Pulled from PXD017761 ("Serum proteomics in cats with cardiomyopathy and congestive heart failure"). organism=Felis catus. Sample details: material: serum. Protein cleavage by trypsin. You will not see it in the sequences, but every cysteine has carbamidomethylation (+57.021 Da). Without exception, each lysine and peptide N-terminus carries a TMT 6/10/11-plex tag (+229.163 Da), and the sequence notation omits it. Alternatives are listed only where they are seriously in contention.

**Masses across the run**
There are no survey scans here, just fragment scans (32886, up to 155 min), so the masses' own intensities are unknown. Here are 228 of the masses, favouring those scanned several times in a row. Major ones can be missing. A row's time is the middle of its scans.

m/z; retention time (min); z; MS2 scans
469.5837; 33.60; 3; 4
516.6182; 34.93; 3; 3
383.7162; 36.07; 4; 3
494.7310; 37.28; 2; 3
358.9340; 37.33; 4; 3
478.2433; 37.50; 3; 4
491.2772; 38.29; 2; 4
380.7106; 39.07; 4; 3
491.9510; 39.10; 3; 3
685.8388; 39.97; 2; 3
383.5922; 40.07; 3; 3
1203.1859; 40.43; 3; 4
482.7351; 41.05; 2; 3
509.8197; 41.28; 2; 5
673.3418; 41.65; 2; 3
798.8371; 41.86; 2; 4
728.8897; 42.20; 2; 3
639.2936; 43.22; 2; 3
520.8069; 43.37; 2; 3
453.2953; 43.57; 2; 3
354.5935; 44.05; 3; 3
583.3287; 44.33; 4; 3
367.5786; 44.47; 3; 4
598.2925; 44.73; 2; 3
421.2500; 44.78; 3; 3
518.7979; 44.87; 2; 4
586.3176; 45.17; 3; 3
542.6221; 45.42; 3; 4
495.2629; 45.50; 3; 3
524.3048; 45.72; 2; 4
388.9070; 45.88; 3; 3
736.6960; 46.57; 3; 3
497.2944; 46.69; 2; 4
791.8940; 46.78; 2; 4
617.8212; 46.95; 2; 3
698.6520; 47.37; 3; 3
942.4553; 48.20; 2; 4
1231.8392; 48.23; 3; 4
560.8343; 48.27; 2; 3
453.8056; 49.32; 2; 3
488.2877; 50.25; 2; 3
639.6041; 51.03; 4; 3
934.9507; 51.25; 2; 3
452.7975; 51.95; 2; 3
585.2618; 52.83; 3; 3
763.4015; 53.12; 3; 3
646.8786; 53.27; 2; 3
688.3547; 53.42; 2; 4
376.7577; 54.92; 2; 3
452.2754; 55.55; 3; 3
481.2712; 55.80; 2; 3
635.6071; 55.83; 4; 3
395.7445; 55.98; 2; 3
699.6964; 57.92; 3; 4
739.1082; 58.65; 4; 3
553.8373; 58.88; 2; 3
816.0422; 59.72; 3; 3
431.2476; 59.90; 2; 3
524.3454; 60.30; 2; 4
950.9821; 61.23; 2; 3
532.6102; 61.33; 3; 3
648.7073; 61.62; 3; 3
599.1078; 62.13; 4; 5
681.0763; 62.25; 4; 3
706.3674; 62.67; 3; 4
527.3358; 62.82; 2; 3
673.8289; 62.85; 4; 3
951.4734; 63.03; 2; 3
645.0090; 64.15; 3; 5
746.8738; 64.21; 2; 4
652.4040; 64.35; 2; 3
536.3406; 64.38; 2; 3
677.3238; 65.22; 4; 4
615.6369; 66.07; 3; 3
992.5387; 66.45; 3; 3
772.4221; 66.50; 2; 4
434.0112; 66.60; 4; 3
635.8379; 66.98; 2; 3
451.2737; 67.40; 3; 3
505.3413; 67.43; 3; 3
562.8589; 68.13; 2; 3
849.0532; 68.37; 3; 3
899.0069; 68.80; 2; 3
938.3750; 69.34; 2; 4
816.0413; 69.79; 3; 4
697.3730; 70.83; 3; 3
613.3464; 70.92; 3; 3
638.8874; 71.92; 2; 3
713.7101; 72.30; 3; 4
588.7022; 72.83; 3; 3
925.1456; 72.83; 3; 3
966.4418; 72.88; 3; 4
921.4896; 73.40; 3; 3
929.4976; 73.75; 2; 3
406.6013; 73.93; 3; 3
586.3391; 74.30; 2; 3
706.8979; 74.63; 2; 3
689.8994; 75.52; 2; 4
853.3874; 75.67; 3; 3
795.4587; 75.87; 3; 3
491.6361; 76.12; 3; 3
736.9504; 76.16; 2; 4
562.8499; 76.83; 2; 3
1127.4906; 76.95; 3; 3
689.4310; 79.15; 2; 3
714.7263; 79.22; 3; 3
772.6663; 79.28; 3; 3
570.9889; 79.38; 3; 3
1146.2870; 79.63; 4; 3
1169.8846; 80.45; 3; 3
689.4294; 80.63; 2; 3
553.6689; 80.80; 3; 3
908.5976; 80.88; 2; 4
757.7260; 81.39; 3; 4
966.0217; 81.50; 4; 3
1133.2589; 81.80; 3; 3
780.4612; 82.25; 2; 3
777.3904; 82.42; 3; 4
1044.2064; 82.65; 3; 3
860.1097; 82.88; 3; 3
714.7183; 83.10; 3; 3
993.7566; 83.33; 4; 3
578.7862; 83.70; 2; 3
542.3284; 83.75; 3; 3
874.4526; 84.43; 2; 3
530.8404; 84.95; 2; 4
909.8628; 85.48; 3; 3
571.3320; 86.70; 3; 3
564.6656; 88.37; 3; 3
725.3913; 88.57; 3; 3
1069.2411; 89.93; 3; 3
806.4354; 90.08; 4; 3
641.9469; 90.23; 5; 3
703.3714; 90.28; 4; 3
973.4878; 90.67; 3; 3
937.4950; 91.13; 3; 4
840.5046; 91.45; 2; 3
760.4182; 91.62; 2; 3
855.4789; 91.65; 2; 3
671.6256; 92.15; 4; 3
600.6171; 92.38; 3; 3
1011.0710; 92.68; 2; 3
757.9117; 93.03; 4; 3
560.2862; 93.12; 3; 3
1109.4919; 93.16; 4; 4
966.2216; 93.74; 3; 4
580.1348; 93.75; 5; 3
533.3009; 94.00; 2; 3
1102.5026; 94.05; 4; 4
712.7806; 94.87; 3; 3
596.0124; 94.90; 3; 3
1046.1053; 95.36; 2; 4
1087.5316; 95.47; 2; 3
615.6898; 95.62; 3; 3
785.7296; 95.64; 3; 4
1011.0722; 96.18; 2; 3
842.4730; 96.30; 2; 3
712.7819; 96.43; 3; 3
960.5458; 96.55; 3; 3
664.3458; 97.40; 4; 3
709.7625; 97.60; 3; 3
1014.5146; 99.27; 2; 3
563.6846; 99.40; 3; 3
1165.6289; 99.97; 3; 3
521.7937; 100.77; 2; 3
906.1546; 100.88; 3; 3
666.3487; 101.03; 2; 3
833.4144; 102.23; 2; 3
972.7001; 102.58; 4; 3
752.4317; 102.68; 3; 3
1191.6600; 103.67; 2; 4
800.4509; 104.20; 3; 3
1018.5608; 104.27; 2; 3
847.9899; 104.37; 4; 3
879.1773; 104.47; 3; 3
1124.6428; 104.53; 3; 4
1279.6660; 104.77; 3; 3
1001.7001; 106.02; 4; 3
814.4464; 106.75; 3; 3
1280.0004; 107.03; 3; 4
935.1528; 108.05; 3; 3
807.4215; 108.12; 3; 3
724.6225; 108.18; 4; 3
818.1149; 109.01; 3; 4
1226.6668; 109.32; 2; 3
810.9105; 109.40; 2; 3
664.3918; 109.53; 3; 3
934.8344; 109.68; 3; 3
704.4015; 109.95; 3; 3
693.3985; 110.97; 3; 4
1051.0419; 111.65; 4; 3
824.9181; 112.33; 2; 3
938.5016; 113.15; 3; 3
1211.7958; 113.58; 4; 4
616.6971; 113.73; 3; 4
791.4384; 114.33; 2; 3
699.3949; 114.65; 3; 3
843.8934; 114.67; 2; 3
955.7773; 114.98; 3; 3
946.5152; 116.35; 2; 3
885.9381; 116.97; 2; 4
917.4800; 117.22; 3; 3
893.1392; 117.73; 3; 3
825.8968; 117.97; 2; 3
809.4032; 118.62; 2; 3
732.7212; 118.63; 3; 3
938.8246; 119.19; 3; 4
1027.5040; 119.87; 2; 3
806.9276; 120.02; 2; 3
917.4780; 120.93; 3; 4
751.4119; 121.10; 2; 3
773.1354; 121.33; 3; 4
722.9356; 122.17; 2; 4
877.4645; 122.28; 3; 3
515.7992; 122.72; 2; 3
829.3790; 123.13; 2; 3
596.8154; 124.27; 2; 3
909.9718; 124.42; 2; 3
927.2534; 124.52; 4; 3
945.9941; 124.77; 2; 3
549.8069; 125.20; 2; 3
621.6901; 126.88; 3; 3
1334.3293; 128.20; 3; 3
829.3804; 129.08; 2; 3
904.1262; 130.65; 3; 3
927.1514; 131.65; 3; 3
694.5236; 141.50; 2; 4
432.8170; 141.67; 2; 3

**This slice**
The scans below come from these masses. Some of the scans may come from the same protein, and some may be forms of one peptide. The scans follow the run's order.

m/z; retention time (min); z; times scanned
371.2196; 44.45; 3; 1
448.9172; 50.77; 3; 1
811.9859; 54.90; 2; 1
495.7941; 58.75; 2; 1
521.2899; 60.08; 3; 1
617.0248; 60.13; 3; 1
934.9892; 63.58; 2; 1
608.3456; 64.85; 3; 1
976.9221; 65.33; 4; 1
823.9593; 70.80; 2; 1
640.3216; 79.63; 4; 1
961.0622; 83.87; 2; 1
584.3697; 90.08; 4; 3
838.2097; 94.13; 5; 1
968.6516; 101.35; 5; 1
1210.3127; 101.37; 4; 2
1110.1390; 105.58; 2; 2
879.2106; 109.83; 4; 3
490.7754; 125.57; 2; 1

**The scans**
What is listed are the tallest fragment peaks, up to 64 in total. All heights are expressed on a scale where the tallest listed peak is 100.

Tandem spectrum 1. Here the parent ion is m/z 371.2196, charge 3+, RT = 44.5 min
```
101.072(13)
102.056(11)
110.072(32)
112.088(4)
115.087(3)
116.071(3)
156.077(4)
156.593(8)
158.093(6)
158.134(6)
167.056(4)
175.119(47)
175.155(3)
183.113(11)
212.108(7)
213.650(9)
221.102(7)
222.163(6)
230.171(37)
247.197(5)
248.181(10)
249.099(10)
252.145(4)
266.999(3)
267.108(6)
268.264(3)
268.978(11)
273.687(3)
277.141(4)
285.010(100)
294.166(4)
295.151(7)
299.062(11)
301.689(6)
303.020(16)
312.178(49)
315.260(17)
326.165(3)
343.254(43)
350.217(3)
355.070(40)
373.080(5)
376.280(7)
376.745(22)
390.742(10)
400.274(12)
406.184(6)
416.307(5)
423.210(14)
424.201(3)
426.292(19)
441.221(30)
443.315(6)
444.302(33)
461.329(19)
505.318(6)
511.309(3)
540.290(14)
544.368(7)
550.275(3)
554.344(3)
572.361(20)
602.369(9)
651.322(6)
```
Peak assignments: y1 +R (175.119), y2 +H (312.178), y2++ (156.593), y3 +E (441.221), y4 +V (540.290), b1 +L (343.254), b2 +T (444.302), b3 +Q (572.361), y1-NH3 (158.093), y2-H2O (294.166), y2-NH3 (295.151), y3-H2O (423.210), y3-H2O++ (212.108), y5-NH3 (651.322), y5-NH3++ (326.165), b2-H2O (426.292), a1 (315.260), a2 (416.307), a3 (544.368), EH-H2O internal (249.099), EH internal (267.108), immonium Q (101.072), immonium E (102.056), immonium H (110.072), immonium R-NH3 (112.088), whole tag (230.171)
Shortlist:
- LTQVEHR	very high

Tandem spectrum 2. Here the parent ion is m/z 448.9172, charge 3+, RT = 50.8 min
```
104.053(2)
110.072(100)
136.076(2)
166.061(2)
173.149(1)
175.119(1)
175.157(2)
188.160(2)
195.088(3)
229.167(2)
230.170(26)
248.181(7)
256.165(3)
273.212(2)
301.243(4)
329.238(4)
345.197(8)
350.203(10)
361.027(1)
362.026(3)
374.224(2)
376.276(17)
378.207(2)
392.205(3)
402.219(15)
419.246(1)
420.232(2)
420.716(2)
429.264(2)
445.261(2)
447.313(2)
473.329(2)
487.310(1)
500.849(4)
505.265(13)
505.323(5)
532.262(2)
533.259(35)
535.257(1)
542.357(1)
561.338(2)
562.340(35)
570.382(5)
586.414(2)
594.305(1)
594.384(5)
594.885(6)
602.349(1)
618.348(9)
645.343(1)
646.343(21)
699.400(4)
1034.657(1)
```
Peak assignments: y1 +K (376.276), y2 +E (505.323), y3 +G (562.340), y4 +H (699.400), y4++ (350.203), b1 +D (345.197), b2 +G (402.219), b3 +M (533.259), b4 +L (646.343), b5++ +H (392.205), b6++ +G (420.716), y2-H2O (487.310), a2 (374.224), a3 (505.265), a4 (618.348), HG internal (195.088), immonium M (104.053), immonium H (110.072), whole tag (230.170)
Shortlist:
- DGMLHGEK	very high

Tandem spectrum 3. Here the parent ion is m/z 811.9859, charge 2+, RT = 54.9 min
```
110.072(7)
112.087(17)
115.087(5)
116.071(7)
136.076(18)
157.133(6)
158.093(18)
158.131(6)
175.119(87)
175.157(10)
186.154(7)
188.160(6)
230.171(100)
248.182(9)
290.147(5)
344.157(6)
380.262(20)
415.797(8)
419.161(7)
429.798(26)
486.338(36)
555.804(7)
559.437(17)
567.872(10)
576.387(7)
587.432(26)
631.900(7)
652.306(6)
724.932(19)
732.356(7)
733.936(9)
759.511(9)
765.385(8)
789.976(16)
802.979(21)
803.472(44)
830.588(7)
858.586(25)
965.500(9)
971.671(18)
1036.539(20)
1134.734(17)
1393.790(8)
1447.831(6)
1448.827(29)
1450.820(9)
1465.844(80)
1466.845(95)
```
Peak assignments: y1 +R (175.119), y5 (652.306), y6 +L (765.385), y8 +TV (965.500), y9 +A (1036.539), b1 +K (587.432), b3 +AT (759.511), b4 +V (858.586), b5 +L (971.671), b5++ (486.338), b6 +Y (1134.734), b6++ (567.872), b7++ +Q (631.900), b9++ +GE (724.932), y1-NH3 (158.093), y3-NH3 (344.157), a1 (559.437), a4 (830.588), p-H2O++ (802.979), p-NH3++ (803.472), immonium R-NH3 (112.087), immonium Y (136.076), whole tag (230.171)
Shortlist:
- KATVLYQGER	very high

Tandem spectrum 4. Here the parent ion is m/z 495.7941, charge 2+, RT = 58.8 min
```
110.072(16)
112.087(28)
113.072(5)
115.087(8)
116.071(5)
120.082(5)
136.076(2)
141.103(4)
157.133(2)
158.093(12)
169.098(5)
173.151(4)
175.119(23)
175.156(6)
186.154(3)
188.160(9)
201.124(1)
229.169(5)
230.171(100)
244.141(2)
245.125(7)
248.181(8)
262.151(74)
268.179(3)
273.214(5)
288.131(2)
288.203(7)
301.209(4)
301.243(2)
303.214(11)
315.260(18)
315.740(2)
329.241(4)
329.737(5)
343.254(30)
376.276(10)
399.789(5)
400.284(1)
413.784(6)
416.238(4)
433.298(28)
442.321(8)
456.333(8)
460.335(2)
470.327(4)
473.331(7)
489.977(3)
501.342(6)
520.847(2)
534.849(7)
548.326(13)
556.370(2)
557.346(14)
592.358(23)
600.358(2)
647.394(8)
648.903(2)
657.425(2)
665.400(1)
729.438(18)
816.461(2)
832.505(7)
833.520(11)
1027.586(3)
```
Peak assignments: y1 +R (175.119), y2 +S (262.151), b1 +I (343.254), b2 +L (456.333), b5 +TGN[+0.9840] (729.438), b6 +S (816.461), y1-NH3 (158.093), y2-H2O (244.141), y2-NH3 (245.125), a1 (315.260), immonium R-NH3 (112.087), whole tag (230.171)
Shortlist:
- ILTGN[+0.9840]SR	high

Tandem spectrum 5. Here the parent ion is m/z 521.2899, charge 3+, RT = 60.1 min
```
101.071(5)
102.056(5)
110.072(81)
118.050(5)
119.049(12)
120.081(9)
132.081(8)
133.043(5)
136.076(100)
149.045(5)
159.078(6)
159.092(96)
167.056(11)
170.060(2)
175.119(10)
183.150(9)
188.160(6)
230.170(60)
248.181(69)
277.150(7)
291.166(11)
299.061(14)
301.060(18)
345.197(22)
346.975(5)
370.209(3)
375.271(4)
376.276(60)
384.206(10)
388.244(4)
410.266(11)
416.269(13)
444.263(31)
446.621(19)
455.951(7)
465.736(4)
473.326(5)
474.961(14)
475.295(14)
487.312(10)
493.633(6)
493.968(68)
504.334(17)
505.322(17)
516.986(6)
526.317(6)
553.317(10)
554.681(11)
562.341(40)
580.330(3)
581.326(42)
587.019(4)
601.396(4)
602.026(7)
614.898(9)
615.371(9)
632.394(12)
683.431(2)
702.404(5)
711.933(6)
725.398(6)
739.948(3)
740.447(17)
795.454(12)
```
Peak assignments: y1 +K (376.276), y2 +Q (504.334), y3 +Q (632.394), y4 +Y (795.454), b1 +N[+0.9840] (345.197), b2 +V (444.263), b3 +H (581.326), b3++ (291.166), b4++ +W (384.206), b5++ +Y (465.736), y2-NH3 (487.312), y3-NH3 (615.371), a2 (416.269), immonium Q (101.071), immonium H (110.072), immonium Y (136.076), immonium W (159.092), whole tag (230.170)
Shortlist:
- N[+0.9840]VHWYQQK	very high

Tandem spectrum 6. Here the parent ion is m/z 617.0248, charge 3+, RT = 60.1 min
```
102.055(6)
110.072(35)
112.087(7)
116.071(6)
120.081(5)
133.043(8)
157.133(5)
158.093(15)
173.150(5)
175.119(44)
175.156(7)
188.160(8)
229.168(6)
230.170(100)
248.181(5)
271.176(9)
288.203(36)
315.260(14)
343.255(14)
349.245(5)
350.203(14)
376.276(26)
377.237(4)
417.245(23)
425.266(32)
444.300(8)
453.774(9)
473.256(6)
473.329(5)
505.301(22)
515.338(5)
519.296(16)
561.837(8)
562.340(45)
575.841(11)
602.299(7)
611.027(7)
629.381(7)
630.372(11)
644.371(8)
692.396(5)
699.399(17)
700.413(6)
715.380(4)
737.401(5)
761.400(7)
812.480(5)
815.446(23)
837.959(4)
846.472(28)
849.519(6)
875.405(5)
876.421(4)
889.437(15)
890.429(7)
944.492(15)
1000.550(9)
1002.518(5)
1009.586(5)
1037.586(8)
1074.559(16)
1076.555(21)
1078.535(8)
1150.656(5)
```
Relative to scan 2, the neutral mass is about 504.32 Da heavier. The peaks in common include scan 2's y1, y3, y4 and y4++. Moved by the same mass, divided by the ion's charge: scan 2's b1 to 849.519 (b3 here), b3 to 1037.586 (b5 here), b4 to 1150.656 (b6 here), b5++ to 644.371 (b7++ here).
Peak assignments: y1 +K (376.276), y3 +GE (562.340), y4 +H (699.399), y4++ (350.203), y5 +L (812.480), y7 +GM (1000.550), b1 +F (377.237), b3 +KD (849.519), b3++ (425.266), b4++ +G (453.774), b5 +M (1037.586), b5++ (519.296), b6 +L (1150.656), b6++ (575.841), b7++ +H (644.371), b9++ +GE (737.401), a1 (349.245), a5 (1009.586), p-H2O+++ (611.027), immonium E (102.055), immonium H (110.072), immonium F (120.081), whole tag (230.170)
Shortlist:
- FKDGMLHGEK	very high
Probable co-eluting peptide: ITANADELR [z=2] - y1 (175.119), y2 (288.203), y3 (417.245), b2 (444.300), b3 (515.338), b4 (629.381), b6 (815.446), y8 (889.437), b7 (944.492)

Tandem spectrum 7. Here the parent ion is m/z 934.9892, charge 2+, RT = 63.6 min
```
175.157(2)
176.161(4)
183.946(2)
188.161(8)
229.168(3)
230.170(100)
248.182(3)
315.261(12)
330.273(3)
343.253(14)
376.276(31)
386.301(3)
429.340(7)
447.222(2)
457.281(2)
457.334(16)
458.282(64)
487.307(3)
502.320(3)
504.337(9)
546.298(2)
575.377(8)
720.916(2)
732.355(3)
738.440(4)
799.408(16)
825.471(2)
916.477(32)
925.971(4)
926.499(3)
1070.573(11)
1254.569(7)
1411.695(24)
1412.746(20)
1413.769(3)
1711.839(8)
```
Peak assignments: y1 +K (376.276), y2 +Q (504.337), y3 +A (575.377), y4 +Y (738.440), y5 +S (825.471), y8 +GST (1070.573), y11 +PED (1411.695), b1 +I (343.253), b2 +D (458.282), b5 +PED (799.408), y2-NH3 (487.307), a1 (315.261), p-H2O++ (925.971), whole tag (230.170)
Shortlist:
- IDPEDGSTSYAQK	very high

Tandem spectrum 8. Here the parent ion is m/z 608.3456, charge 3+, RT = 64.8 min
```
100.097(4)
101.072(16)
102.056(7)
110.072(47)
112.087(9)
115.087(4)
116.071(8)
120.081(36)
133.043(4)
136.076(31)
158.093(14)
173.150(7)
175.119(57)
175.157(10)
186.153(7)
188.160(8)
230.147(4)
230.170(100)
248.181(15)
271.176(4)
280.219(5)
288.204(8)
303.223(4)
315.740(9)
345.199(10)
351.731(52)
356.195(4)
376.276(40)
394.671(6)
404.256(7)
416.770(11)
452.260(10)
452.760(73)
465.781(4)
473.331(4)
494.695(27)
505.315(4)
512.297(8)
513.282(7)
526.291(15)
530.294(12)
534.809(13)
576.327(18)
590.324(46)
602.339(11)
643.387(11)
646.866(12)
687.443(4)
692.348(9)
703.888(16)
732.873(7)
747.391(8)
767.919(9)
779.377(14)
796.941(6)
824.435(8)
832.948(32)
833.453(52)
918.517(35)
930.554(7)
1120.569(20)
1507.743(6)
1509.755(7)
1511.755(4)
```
Peak assignments: y1 +K (376.276), y6 (930.554), y6++ (465.781), y10++ (703.888), b1 +D (345.199), b4 +AFE (692.348), b5 +S (779.377), y4-NH3 (687.443), p-NH3+++ (602.339), immonium E (102.056), immonium R-NH3 (112.087), immonium F (120.081), whole tag (230.170)
Shortlist:
- DAFESIPEATRK as its M+1 isotope	low

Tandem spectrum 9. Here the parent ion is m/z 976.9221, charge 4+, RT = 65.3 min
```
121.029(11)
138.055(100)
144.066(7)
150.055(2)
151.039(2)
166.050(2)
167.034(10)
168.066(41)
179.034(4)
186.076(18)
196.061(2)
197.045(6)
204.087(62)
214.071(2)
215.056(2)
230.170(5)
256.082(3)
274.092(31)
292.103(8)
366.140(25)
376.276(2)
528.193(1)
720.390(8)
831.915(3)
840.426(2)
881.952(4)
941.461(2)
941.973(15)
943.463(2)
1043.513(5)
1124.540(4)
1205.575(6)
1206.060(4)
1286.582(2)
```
Peak assignments: y1 +K (376.276), y4 +PSC (720.390), b7-NH3 (943.463), b10-H2O (1286.582), ox HexNAc fragment (138.055), ox HexNAc fragment (144.066), ox HexNAc-2H2O (168.066), ox HexNAc-H2O (186.076), ox HexNAc (204.087), ox HexHexNAc (366.140), ox Hex2HexNAc (528.193), Y0++ (840.426), Y1++ (941.973), Y2++ (1043.513), Y3++ (1124.540), Y4++ (1205.575), whole tag (230.170)
Shortlist:
- SGNWSAQPSCK with an N-glycan of about 2223 Da, composition not settled, taking the precursor as the M+2 isotope peak	high

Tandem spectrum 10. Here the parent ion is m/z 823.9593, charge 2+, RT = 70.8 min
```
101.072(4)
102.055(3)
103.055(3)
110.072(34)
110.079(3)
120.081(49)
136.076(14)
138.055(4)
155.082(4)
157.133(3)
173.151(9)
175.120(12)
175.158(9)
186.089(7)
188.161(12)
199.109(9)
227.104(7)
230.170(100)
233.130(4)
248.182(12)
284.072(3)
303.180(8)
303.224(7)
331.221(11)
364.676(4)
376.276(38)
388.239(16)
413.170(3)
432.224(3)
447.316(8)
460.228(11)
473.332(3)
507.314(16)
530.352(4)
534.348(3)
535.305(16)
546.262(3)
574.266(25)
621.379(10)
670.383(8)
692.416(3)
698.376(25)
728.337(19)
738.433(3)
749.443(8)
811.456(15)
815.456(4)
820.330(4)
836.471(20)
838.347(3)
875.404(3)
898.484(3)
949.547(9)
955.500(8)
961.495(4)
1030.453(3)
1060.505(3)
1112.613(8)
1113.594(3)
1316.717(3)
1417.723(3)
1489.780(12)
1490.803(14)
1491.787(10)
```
Peak assignments: y1 +K (376.276), y2 +A (447.316), y3 +S (534.348), y4 +S (621.379), y5 +A (692.416), y6 +G (749.443), y7 +S (836.471), y8 +L (949.547), y9 +Y (1112.613), y11 +GF (1316.717), b1 +T (331.221), b2 +G (388.239), b3 +F (535.305), b4 +Y (698.376), b5 +L (811.456), b6 +S (898.484), b7 +G (955.500), b9 +AS (1113.594), a1 (303.224), a3 (507.314), a4 (670.383), p-NH3++ (815.456), immonium F (120.081), immonium Y (136.076), whole tag (230.170)
Shortlist:
- TGFYLSGASSAK	very high

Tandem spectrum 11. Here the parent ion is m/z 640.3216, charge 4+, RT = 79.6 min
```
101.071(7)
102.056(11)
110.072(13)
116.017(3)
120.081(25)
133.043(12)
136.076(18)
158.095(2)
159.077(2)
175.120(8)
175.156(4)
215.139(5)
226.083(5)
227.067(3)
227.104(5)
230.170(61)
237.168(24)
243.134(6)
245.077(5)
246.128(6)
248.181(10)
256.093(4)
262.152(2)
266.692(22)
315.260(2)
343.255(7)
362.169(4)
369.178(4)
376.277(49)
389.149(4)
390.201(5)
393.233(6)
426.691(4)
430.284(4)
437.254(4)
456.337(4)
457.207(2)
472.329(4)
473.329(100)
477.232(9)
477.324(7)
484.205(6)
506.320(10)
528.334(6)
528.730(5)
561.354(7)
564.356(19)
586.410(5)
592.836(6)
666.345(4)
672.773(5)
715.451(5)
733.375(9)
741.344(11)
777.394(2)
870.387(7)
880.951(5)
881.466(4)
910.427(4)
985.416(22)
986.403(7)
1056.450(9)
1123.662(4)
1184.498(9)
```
Peak assignments: y1 +K (376.277), y2 +P (473.329), y2++ (237.168), y3 +I (586.410), y4 +E (715.451), b1 +C (390.201), b2 +S (477.232), b4 +YT (741.344), b5 +E (870.387), b6 +D (985.416), b7 +A (1056.450), b8 +Q (1184.498), GT internal (159.077), TI internal (215.139), ED-H2O internal (227.067), IE internal (243.134), ED internal (245.077), CID internal (389.149), immonium Q (101.071), immonium E (102.056), immonium C(cam) (133.043), immonium Y (136.076), whole tag (230.170)
Shortlist:
- CSYTEDAQCIDGTIEIPK	very high

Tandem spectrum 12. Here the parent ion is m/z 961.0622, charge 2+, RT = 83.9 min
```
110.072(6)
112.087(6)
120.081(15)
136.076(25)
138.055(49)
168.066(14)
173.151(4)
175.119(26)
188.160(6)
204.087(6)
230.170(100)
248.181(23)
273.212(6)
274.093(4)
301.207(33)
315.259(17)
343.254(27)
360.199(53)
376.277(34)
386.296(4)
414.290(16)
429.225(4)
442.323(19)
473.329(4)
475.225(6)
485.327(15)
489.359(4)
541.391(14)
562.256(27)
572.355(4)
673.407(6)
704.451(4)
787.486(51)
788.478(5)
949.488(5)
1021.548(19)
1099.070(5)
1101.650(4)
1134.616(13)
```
Peak assignments: y1 +K (376.277), y2 +L (489.359), y5 +PNS (787.486), y8 +SNI (1101.650), b1 +A (301.207), b2 +I (414.290), b3 +A (485.327), b4 +S (572.355), b5 +T (673.407), b8 +FSN (1021.548), a1 (273.212), a2 (386.296), immonium F (120.081), whole tag (230.170)
Shortlist:
- AIASTFSNIPNSLK	very high

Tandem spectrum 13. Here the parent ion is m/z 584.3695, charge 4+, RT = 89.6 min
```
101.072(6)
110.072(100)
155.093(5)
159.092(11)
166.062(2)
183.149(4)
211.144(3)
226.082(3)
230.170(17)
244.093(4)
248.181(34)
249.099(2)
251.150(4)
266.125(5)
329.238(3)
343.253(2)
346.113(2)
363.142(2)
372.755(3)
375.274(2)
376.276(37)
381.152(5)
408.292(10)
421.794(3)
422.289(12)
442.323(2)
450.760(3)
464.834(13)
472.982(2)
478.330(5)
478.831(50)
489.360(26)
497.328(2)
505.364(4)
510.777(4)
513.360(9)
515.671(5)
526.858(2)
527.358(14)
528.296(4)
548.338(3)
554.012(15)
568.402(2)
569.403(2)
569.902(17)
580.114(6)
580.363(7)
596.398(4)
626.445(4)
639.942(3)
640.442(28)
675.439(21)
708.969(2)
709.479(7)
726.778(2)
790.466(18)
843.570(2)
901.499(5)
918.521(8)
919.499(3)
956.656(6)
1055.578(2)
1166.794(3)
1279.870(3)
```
Peak assignments: none made
Shortlist: unidentified

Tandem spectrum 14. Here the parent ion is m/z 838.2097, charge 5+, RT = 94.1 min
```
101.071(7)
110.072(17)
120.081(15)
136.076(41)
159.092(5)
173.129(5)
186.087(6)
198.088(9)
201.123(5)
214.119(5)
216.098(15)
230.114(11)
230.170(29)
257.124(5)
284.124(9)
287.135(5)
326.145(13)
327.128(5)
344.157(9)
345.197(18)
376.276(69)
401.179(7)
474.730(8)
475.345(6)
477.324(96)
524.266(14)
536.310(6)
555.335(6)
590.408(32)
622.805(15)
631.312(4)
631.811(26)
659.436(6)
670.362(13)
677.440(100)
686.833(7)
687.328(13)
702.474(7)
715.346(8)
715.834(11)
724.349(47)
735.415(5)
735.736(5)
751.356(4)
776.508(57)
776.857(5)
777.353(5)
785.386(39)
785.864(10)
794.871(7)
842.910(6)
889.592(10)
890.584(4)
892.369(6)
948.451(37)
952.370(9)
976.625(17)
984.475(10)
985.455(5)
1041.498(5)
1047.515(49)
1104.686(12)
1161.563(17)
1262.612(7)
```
Peak assignments: none made
Shortlist: unidentified

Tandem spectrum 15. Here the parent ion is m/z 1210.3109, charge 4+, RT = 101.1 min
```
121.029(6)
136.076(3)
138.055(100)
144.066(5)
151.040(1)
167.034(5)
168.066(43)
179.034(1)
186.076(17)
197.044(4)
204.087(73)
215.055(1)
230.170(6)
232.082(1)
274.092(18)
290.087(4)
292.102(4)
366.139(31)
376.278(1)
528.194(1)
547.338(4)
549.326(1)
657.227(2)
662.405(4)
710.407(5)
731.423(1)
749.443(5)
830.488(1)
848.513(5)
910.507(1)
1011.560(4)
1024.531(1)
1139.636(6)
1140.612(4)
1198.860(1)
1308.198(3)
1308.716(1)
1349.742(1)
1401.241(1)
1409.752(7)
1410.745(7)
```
Peak assignments: none made
Shortlist: no confident match

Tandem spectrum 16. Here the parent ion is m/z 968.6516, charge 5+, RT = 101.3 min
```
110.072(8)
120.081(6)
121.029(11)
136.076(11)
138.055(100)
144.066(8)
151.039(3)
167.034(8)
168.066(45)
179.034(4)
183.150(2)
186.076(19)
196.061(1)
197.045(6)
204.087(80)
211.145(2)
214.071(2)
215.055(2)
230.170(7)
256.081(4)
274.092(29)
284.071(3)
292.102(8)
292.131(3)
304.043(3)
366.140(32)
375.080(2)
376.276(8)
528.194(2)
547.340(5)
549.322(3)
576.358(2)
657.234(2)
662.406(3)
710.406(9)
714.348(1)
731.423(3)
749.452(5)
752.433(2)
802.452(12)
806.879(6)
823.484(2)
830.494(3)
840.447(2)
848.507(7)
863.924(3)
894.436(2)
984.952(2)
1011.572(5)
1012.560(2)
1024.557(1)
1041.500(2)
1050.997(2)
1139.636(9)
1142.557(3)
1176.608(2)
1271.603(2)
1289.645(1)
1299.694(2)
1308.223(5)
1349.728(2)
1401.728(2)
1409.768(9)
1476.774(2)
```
Peak assignments: y1 +K (376.276), y3 +GN (547.340), y4 +Y (710.406), y5 +I (823.484), y7 +NS (1024.557), b3 +FAT (549.322), b4 +L (662.406), b6 +SV (848.507), b7 +Y (1011.572), b8 +Q (1139.636), b5-H2O (731.423), b6-H2O (830.494), ox HexNAc fragment (138.055), ox HexNAc fragment (144.066), ox HexNAc-2H2O (168.066), ox HexNAc-H2O (186.076), ox HexNAc (204.087), ox HexHexNAc (366.140), ox Hex2HexNAc (528.194), Y0++ (1308.223), Y1++ (1409.768), PL-CO internal (183.150), PL internal (211.145), YQ internal (292.131), immonium F (120.081), immonium Y (136.076), whole tag (230.170)
Shortlist:
- FATLSVYQPLAGNNSIYGNK plus an N-glycan near 2223 Da; its composition is open, taking the precursor as the M+1 isotope peak	high

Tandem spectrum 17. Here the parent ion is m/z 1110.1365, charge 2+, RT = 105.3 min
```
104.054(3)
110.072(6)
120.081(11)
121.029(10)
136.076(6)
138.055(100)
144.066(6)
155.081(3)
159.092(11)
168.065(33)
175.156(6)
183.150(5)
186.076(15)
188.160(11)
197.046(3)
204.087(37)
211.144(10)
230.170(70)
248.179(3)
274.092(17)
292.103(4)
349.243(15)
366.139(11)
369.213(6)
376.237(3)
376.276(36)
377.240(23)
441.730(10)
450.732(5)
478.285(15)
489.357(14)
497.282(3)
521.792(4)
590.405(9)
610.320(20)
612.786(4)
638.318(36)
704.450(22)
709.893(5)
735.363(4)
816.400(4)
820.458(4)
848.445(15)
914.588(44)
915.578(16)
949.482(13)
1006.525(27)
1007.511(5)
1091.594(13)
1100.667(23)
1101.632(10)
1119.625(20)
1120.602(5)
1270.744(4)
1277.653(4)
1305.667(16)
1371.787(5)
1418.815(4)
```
Peak assignments: y1 +K (376.276), y2 +L (489.357), y3 +T (590.405), y4 +N (704.450), y6 +PI (914.588), y7 +W (1100.667), b1 +F (377.240), b2 +T (478.285), b3 +C (638.318), b4 +P (735.363), b5 +L (848.445), b7 +TG (1006.525), b8 +I (1119.625), b9 +W (1305.667), a1 (349.243), a3 (610.320), a5 (820.458), p-NH3++ (1101.632), PL-CO internal (183.150), PL internal (211.144), PLTG internal (369.213), immonium F (120.081), immonium W (159.092), whole tag (230.170)
Shortlist:
- FTCPLTGIWPINTLK	very high

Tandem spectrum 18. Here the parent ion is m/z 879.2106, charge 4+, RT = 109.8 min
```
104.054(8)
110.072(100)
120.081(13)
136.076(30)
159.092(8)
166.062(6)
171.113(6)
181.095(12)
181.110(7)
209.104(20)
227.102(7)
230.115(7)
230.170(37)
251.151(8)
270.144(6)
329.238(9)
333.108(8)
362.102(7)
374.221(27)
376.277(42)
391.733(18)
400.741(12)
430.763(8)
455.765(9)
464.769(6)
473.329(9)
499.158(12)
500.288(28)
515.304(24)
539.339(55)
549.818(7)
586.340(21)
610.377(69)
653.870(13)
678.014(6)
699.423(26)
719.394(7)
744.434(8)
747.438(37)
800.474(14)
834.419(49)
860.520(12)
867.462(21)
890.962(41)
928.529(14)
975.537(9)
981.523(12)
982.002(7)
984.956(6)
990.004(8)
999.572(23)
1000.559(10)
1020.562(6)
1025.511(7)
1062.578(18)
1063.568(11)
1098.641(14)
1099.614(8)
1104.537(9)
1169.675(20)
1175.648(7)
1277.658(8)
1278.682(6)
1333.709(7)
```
Peak assignments: y1 +K (376.277), y2 +Y (539.339), y3 +A (610.377), y4 +H (747.438), y4++ (374.221), y5 +L (860.520), y5++ (430.763), y6 +D (975.537), y7 +S (1062.578), y8 +L (1175.648), y14++ (867.462), y16++ +DL (981.523), y18++ +MD (1104.537), b1 +V (329.238), b3 +AD (515.304), b4 +A (586.340), b5 +L (699.423), b6 +T (800.474), b7 +Q (928.529), b8 +A (999.572), b9 +V (1098.641), b10 +A (1169.675), b11++ +H (653.870), b12++ +M (719.394), b14++ +DD (834.419), b15++ +L (890.962), b17++ +PT (990.004), b18++ +A (1025.511), AV internal (171.113), AH-CO internal (181.110), AH internal (209.104), TQ internal (230.115), LH internal (251.151), PTA internal (270.144), MDD internal (362.102), HMDD internal (499.158), immonium M (104.054), immonium H (110.072), immonium Y (136.076), whole tag (230.170)
Shortlist:
- VADALTQAVAHMDDLPTAMSALSDLHAYK	very high

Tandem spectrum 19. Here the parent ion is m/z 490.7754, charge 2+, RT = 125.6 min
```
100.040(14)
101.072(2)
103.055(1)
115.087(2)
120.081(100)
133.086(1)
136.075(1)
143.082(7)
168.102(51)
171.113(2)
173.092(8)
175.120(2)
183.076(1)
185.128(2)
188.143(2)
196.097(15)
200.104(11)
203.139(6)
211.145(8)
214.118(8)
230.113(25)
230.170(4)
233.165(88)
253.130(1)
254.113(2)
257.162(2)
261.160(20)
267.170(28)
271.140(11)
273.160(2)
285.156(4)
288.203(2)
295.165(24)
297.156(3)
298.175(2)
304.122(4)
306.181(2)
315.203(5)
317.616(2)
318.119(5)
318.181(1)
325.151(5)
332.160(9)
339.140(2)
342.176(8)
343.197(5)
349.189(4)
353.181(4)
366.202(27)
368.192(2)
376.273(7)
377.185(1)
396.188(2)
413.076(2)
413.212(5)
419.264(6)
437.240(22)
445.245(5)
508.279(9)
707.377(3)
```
Peak assignments: none made
Shortlist: no peptide assigned

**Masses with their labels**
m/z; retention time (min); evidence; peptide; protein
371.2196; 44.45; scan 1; LTQVEHR; SERPINF1 of Bos taurus, a contaminant
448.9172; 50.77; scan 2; DGMLHGEK; APOH
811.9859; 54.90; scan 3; KATVLYQGER; APOH
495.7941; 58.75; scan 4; ILTGN[+0.9840]SR; SERPINF1 of Bos taurus, a contaminant
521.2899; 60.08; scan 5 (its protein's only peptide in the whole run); N[+0.9840]VHWYQQK; Ig-like domain-containing protein (A0ABI7ZW30) (rests on one peptide)
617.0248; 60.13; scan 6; FKDGMLHGEK; APOH
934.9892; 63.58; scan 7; IDPEDGSTSYAQK; Ig-like domain-containing protein (A0ABI7X0T6)
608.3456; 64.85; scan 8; DAFESIPEATRK as its M+1 isotope (uncertain); APOC1, if the peptide is right
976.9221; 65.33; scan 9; SGNWSAQPSCK carrying about 2223 Da of N-glycan of unsettled composition, taking the precursor as the M+2 isotope peak; APOH
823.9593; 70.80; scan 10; TGFYLSGASSAK; APOH
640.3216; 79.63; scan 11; CSYTEDAQCIDGTIEIPK; APOH
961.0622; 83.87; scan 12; AIASTFSNIPNSLK; APOC1
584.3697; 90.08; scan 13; unassigned; -
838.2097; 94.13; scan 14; unassigned; -
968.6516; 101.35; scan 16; FATLSVYQPLAGNNSIYGNK with an N-glycan of about 2223 Da, composition not settled, taking the precursor as the M+1 isotope peak; APOH
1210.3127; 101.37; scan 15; unassigned; -
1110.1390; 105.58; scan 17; FTCPLTGIWPINTLK; APOH
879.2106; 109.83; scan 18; VADALTQAVAHMDDLPTAMSALSDLHAYK; HBA (or a close relative)
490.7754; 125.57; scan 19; unassigned; -

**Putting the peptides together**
- Scans 1 and 4: 2 peptides of Pigment epithelium-derived factor (SERPINF1, Q95121, Bos taurus), a common contaminant. These scans cover residues 166-172 and 351-357 of its 416 residues.
- Scans 2, 3, 6, 9, 10, 11, 16 and 17: 8 peptides of Beta-2-glycoprotein 1 (APOH, A0ABI7X0U0). These scans cover residues 64-78, 112-123, 150-169, 251-261, 270-279, 286-295 and 307-324 of its 345 residues.